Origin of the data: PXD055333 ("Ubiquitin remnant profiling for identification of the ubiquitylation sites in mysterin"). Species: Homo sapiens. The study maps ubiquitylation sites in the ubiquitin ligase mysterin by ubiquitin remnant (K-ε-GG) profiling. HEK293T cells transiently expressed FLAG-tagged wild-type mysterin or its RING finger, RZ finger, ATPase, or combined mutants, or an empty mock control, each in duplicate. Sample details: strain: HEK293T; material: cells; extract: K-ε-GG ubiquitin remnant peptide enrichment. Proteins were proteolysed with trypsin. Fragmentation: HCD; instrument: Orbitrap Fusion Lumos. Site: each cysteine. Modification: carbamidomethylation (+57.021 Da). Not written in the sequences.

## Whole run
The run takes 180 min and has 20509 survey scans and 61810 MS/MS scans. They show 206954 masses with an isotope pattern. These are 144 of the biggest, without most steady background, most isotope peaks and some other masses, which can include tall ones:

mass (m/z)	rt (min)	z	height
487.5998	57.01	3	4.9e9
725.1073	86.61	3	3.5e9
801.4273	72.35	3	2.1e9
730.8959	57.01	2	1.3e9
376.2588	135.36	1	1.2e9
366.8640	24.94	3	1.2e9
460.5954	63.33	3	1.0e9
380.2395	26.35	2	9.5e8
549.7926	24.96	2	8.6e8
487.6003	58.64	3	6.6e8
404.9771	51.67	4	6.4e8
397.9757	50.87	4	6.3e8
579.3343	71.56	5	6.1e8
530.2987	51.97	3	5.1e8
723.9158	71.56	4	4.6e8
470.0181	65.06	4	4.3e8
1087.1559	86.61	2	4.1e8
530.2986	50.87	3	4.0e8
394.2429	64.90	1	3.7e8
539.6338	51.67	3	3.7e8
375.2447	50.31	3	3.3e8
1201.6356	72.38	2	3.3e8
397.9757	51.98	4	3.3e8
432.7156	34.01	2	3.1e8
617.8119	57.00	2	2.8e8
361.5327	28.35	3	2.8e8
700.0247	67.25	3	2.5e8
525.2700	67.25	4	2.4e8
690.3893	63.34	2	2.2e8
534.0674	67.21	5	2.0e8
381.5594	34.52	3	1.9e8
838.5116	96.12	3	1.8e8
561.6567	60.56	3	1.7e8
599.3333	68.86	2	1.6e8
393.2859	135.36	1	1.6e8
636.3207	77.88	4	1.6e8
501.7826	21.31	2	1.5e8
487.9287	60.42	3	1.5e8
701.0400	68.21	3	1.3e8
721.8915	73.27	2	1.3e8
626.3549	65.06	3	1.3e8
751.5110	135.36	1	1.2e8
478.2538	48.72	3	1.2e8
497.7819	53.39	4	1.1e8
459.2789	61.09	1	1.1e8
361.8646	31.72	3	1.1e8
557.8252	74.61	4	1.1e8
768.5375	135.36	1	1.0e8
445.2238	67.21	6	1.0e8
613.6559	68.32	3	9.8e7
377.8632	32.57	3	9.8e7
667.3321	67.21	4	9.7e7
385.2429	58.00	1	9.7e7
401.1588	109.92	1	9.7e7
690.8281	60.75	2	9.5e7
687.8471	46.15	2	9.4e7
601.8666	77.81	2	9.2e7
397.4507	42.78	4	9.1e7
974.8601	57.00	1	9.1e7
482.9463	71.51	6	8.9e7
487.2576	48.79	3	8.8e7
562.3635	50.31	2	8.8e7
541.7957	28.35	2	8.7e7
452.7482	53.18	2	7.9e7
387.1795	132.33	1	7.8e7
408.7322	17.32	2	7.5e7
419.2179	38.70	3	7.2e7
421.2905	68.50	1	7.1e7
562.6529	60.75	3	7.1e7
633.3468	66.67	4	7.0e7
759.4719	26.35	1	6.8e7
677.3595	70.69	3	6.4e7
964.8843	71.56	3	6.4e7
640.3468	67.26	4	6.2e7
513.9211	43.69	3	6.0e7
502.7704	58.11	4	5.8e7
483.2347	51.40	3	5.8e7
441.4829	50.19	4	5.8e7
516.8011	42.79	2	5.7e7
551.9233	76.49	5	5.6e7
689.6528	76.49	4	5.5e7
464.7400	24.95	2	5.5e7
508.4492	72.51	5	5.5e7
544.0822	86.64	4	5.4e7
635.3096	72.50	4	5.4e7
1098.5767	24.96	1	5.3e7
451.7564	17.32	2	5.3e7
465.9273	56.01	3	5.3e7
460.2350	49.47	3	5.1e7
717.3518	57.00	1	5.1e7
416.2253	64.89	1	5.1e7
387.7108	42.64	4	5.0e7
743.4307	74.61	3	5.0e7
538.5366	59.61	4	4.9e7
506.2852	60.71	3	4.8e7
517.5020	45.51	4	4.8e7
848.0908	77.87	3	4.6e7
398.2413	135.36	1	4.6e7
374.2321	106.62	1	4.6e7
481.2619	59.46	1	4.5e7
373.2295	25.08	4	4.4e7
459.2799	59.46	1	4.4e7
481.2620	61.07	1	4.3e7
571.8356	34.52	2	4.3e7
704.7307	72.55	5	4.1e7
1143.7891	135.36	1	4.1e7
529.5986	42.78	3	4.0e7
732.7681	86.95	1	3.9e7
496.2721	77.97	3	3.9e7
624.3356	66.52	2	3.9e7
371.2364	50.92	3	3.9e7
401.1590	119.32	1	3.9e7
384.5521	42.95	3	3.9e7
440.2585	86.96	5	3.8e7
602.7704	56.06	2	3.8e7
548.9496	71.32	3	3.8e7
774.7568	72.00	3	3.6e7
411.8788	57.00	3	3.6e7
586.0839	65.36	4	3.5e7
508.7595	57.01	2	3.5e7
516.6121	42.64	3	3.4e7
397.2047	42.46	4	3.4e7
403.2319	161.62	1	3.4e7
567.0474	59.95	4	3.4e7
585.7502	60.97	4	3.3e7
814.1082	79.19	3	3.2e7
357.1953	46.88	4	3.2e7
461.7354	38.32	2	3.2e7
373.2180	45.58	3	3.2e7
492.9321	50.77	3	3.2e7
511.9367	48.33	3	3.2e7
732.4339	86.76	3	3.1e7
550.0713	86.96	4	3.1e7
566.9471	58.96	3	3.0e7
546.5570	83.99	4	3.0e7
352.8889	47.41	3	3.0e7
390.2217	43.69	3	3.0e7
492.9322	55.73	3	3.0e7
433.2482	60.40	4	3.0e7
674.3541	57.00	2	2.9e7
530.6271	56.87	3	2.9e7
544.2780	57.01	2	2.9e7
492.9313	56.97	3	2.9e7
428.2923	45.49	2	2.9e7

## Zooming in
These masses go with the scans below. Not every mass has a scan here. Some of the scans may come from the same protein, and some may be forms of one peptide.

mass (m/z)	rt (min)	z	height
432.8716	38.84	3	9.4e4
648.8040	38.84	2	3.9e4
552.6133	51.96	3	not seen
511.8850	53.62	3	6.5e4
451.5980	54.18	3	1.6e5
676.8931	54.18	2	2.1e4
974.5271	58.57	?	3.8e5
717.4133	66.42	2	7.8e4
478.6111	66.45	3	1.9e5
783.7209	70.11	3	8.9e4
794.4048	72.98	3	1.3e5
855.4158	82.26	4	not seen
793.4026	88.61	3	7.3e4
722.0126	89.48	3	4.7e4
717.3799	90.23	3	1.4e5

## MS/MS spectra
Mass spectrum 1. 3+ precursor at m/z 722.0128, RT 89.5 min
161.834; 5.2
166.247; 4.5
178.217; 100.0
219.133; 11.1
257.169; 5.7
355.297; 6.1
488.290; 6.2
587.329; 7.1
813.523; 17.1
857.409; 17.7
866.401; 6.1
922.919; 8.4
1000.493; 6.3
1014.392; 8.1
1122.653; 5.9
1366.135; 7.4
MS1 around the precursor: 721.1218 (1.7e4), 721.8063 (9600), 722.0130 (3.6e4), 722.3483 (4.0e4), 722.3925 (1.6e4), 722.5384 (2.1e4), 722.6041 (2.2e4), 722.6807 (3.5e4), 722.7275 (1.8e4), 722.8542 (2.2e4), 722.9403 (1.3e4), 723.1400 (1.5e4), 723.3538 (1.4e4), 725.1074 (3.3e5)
Explained peaks: 219.13 y2+; 857.41 b14++; 922.92 b15++
What it could be:
1. YK[GG]AISEELDHALNDMTSI [low]
Protein: Tropomyosin alpha-3 chain (TPM3, P06753) (or a close relative), if the peptide is right

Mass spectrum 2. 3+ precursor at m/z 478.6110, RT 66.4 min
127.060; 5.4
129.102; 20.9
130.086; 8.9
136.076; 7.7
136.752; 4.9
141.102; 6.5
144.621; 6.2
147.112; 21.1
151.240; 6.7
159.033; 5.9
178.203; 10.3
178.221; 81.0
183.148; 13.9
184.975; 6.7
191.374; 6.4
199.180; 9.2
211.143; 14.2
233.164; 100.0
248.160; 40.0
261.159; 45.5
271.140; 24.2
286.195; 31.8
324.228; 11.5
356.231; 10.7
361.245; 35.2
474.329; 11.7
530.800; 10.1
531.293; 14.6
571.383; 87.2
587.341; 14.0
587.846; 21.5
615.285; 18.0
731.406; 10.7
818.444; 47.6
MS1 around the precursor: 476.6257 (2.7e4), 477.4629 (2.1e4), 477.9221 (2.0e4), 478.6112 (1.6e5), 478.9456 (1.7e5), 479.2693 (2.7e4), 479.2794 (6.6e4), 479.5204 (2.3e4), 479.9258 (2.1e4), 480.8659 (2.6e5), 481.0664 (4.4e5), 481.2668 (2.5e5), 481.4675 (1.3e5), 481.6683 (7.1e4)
Explained peaks: 147.11 y1+; 248.16 y2+; 361.25 y3+; 474.33 y4+; 571.38 y5+; 286.20 y5++; 731.41 y6+; 818.44 y7+; 530.80 y8++; 587.34 y9++; 261.16 b2+; 129.10 y1-H2O+; 130.09 y1-NH3+; 356.23 b3-H2O+; 233.16 a2+; 183.15 PL-CO internal; 211.14 PL internal; 324.23 PLL internal
What it could be:
1. FLLK[GG]SCPLLTK [high]
Protein: Monoacylglycerol lipase ABHD2 (ABHD2, P08910)

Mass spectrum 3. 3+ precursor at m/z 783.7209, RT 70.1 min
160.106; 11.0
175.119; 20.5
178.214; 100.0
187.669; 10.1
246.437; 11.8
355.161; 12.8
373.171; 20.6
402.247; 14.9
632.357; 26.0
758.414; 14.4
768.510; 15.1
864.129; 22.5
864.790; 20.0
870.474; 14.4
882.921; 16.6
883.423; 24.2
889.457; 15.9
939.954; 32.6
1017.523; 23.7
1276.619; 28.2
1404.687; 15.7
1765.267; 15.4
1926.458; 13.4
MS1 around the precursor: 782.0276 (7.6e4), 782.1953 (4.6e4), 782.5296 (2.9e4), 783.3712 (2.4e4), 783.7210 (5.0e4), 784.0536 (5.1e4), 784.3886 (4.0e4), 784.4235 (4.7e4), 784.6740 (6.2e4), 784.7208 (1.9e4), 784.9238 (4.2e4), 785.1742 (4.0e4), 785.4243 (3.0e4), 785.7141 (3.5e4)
Explained peaks: 175.12 y1+; 402.25 y3+; 758.41 y5+; 889.46 y6+; 1017.52 y7+; 1276.62 y9+; 1404.69 y10+; 882.92 y14++; 373.17 b4+; 355.16 b4-H2O+; 883.42 y14++ 13C
What it could be:
1. VGDTVLGMATQCVQMK[GG]NVQR [fairly high]
Protein: Protein argonaute-2 (AGO2, Q9UKV8)

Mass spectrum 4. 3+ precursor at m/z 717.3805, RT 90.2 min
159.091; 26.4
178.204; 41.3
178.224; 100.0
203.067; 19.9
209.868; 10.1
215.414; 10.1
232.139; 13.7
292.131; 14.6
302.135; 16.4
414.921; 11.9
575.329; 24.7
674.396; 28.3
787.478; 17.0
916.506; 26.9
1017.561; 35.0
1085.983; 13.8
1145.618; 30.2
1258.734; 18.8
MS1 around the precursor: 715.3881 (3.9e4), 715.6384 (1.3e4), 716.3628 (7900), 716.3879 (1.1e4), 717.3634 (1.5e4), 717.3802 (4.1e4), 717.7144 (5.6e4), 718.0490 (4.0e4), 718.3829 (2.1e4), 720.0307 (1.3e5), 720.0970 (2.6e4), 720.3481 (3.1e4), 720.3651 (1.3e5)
Explained peaks: 232.14 y2+; 575.33 y4+; 674.40 y5+; 787.48 y6+; 916.51 y7+; 1017.56 y8+; 1145.62 y9+; 1258.73 y10+; 203.07 b2+; 302.14 b3+; 292.13 SFG internal; 159.09 immonium W
What it could be:
1. SDVWSFGILQTELVTK[GG]GR [high]
Protein: Tyrosine-protein kinase Yes (YES1, P07947)

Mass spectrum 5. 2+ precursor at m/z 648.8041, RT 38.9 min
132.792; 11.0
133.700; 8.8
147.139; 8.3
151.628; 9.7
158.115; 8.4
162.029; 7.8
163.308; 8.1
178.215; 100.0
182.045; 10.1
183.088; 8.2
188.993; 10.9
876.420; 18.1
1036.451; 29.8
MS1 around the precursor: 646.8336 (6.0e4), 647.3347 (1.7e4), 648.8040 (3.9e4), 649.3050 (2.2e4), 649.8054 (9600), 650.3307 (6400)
Explained peaks: 876.42 y6+; 1036.45 y7+
What it could be:
1. LFCTDK[GG]NER [fairly high]
Protein: Protein argonaute-2 (AGO2, Q9UKV8)

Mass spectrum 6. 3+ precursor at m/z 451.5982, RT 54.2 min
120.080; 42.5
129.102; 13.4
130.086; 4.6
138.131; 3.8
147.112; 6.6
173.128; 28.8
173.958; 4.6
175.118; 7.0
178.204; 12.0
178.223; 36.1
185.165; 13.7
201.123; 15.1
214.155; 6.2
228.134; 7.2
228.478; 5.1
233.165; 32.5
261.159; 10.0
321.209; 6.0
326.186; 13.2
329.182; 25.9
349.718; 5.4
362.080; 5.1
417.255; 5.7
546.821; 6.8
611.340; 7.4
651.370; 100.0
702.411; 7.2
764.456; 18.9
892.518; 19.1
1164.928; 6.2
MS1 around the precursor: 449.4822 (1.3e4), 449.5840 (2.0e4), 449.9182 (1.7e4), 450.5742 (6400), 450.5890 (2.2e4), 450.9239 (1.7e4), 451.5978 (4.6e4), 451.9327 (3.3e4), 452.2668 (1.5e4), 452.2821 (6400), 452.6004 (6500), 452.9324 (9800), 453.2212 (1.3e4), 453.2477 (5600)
Explained peaks: 175.12 y1+; 417.26 y2+; 651.37 y4+; 326.19 y4++; 764.46 y5+; 892.52 y6+; 546.82 y8++; 261.16 b2+; 702.41 b6+; 611.34 y9-H2O++; 233.17 a2+; 173.13 TV-CO internal; 201.12 TV internal; 228.13 VQ internal; 329.18 TVQ internal; 120.08 immonium F
What it could be:
1. LFTVQIPHK[GG]R [high]
Protein: Guanine nucleotide-exchange factor SEC12 (PREB, Q9HCU5)

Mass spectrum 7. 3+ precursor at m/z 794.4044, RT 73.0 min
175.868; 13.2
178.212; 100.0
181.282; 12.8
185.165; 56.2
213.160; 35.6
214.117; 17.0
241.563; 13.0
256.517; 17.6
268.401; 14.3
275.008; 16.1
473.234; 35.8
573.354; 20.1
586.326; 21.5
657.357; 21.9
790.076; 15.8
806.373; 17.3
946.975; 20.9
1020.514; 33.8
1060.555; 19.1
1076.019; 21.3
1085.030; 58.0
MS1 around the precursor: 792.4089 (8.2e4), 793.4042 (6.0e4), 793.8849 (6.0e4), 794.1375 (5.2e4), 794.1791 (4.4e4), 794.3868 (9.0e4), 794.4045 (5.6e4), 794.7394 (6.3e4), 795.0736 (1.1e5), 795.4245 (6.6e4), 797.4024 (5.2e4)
Explained peaks: 473.23 y5+; 586.33 y6+; 657.36 y7+; 946.98 y17++; 1020.51 y18++; 1085.03 y19++; 213.16 b2+; 806.37 b13++; 1076.02 y19-H2O++; 185.17 a2+
What it could be:
1. VLEFK[GG]AHEGEIEDLALGPDGK [fairly high]
Protein: Guanine nucleotide-exchange factor SEC12 (PREB, Q9HCU5)

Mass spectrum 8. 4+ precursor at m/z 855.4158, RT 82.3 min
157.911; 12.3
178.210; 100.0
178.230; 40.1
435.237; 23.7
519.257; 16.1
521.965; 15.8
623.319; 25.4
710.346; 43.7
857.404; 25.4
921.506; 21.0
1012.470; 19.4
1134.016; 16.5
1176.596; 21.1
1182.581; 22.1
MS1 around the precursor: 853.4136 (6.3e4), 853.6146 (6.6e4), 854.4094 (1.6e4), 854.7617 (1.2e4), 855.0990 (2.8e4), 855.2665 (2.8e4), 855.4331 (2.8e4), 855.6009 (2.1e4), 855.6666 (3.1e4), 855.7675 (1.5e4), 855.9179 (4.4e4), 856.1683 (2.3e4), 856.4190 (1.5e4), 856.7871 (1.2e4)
Explained peaks: 435.24 y3+; 623.32 y5+; 710.35 y6+; 1182.58 b19++; 519.26 y4-NH3+
What it could be:
1. ASVWQK[GG]DQLVTQLHWQEN[Deamidated]GPTFSSTPYR [low]
Protein: Guanine nucleotide-exchange factor SEC12 (PREB, Q9HCU5), if the peptide is right

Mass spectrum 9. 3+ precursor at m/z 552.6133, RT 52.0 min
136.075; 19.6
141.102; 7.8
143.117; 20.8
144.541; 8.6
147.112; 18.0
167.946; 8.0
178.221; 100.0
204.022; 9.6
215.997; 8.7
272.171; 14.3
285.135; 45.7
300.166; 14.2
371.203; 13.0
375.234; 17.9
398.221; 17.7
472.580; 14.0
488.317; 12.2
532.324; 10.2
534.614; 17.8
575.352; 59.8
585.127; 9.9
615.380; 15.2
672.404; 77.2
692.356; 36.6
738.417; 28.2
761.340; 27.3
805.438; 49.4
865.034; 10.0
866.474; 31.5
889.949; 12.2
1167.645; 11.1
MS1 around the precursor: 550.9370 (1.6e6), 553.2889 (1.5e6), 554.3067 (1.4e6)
Explained peaks: 375.23 y3+; 488.32 y4+; 575.35 y5+; 738.42 y6+; 866.47 y8+; 371.20 K[GG]GA internal; 136.08 immonium Y
What it could be:
1. ESETTK[GG]GAYSLSIR [fairly high]
Protein: Tyrosine-protein kinase Yes (YES1, P07947) (or a close relative)

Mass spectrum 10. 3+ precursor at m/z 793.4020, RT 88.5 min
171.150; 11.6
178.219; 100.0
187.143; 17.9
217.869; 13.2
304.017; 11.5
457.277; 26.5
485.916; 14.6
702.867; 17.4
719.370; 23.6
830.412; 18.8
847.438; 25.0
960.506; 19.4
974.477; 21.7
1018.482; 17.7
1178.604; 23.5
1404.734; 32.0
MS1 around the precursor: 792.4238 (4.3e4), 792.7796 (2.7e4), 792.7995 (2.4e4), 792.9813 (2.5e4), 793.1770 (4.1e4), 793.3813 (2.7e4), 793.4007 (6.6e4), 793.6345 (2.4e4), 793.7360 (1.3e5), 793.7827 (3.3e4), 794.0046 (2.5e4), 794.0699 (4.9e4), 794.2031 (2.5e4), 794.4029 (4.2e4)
Explained peaks: 719.37 y6+; 847.44 y7+; 960.51 y8+; 1178.60 y10+; 1404.73 y12+; 702.87 y12++; 457.28 b3+; 974.48 b8+; 830.41 b14++; 187.14 a2+
What it could be:
1. TLK[GG]PGTMMPEAFLQEAQIMK [fairly high]
Protein: Tyrosine-protein kinase Yes (YES1, P07947)

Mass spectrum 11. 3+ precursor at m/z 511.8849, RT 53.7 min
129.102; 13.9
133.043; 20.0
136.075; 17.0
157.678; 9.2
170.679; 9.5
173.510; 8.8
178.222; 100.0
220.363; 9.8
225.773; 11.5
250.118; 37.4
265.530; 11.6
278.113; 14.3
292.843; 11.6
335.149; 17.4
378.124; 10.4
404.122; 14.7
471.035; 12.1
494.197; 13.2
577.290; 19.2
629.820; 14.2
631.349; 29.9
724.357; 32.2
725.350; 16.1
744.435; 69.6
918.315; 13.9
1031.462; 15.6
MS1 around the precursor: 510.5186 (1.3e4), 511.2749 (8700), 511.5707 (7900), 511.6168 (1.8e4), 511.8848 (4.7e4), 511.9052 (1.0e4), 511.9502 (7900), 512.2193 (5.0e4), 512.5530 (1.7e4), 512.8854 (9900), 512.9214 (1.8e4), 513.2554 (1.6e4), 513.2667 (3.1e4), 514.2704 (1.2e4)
Explained peaks: 335.15 y2+; 577.29 y3+; 724.36 y4+; 1031.46 y6+; 404.12 b3+; 133.04 a1+
What it could be:
1. CNEVFCFK[GG]CR [high]
Protein: E3 ubiquitin-protein ligase ARIH2 (ARIH2, O95376)

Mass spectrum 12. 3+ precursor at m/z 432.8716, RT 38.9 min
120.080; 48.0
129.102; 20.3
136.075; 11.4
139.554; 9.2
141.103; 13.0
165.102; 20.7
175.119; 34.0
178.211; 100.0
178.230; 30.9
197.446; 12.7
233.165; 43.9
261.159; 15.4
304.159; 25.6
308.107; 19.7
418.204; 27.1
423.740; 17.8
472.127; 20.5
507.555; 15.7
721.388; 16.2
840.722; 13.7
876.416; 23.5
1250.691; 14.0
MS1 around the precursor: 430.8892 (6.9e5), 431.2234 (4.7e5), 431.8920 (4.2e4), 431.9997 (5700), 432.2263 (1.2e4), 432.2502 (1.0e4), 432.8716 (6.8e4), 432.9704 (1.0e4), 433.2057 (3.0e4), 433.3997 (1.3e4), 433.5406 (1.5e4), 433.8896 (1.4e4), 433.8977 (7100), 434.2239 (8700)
Explained peaks: 175.12 y1+; 304.16 y2+; 418.20 y3+; 876.42 y6+; 261.16 b2+; 233.17 a2+; 120.08 immonium F
What it could be:
1. LFCTDK[GG]NER [high]
Protein: Protein argonaute-2 (AGO2, Q9UKV8)

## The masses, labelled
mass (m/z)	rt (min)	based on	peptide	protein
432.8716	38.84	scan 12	LFCTDK[GG]NER	AGO2
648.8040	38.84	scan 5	LFCTDK[GG]NER	AGO2
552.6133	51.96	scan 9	ESETTK[GG]GAYSLSIR	YES1 (or a close relative)
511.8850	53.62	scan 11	CNEVFCFK[GG]CR	ARIH2
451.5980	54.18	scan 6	LFTVQIPHK[GG]R	PREB
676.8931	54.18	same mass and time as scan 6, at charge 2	LFTVQIPHK[GG]R	PREB
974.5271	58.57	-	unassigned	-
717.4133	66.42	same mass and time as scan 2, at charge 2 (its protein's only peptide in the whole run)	FLLK[GG]SCPLLTK	ABHD2 (rests on one peptide)
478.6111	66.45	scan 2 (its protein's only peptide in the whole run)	FLLK[GG]SCPLLTK	ABHD2 (rests on one peptide)
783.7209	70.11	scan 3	VGDTVLGMATQCVQMK[GG]NVQR	AGO2
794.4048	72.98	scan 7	VLEFK[GG]AHEGEIEDLALGPDGK	PREB
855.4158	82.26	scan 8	ASVWQK[GG]DQLVTQLHWQEN[Deamidated]GPTFSSTPYR (uncertain)	PREB, if the peptide is right
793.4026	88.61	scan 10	TLK[GG]PGTMMPEAFLQEAQIMK	YES1
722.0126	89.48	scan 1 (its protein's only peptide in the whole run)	YK[GG]AISEELDHALNDMTSI (uncertain)	TPM3 (or a close relative), if the peptide is right (rests on one peptide)
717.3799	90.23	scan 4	SDVWSFGILQTELVTK[GG]GR	YES1

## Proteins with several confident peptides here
- Scans 3, 5 and 12: 2 peptides of Protein argonaute-2 (AGO2, Q9UKV8). These scans cover residues 535-554 and 715-723 of its 859 residues.
- Scans 4, 9 and 10: 3 peptides of Tyrosine-protein kinase Yes (YES1, P07947). These scans cover residues 186-199, 306-325 and 453-470 of its 543 residues. 1 of the peptides could also come from a close relative.
- Scans 6 and 7: 2 peptides of Guanine nucleotide-exchange factor SEC12 (PREB, Q9HCU5). These scans cover residues 189-209 and 264-273 of its 417 residues. Scan 8 may belong here too.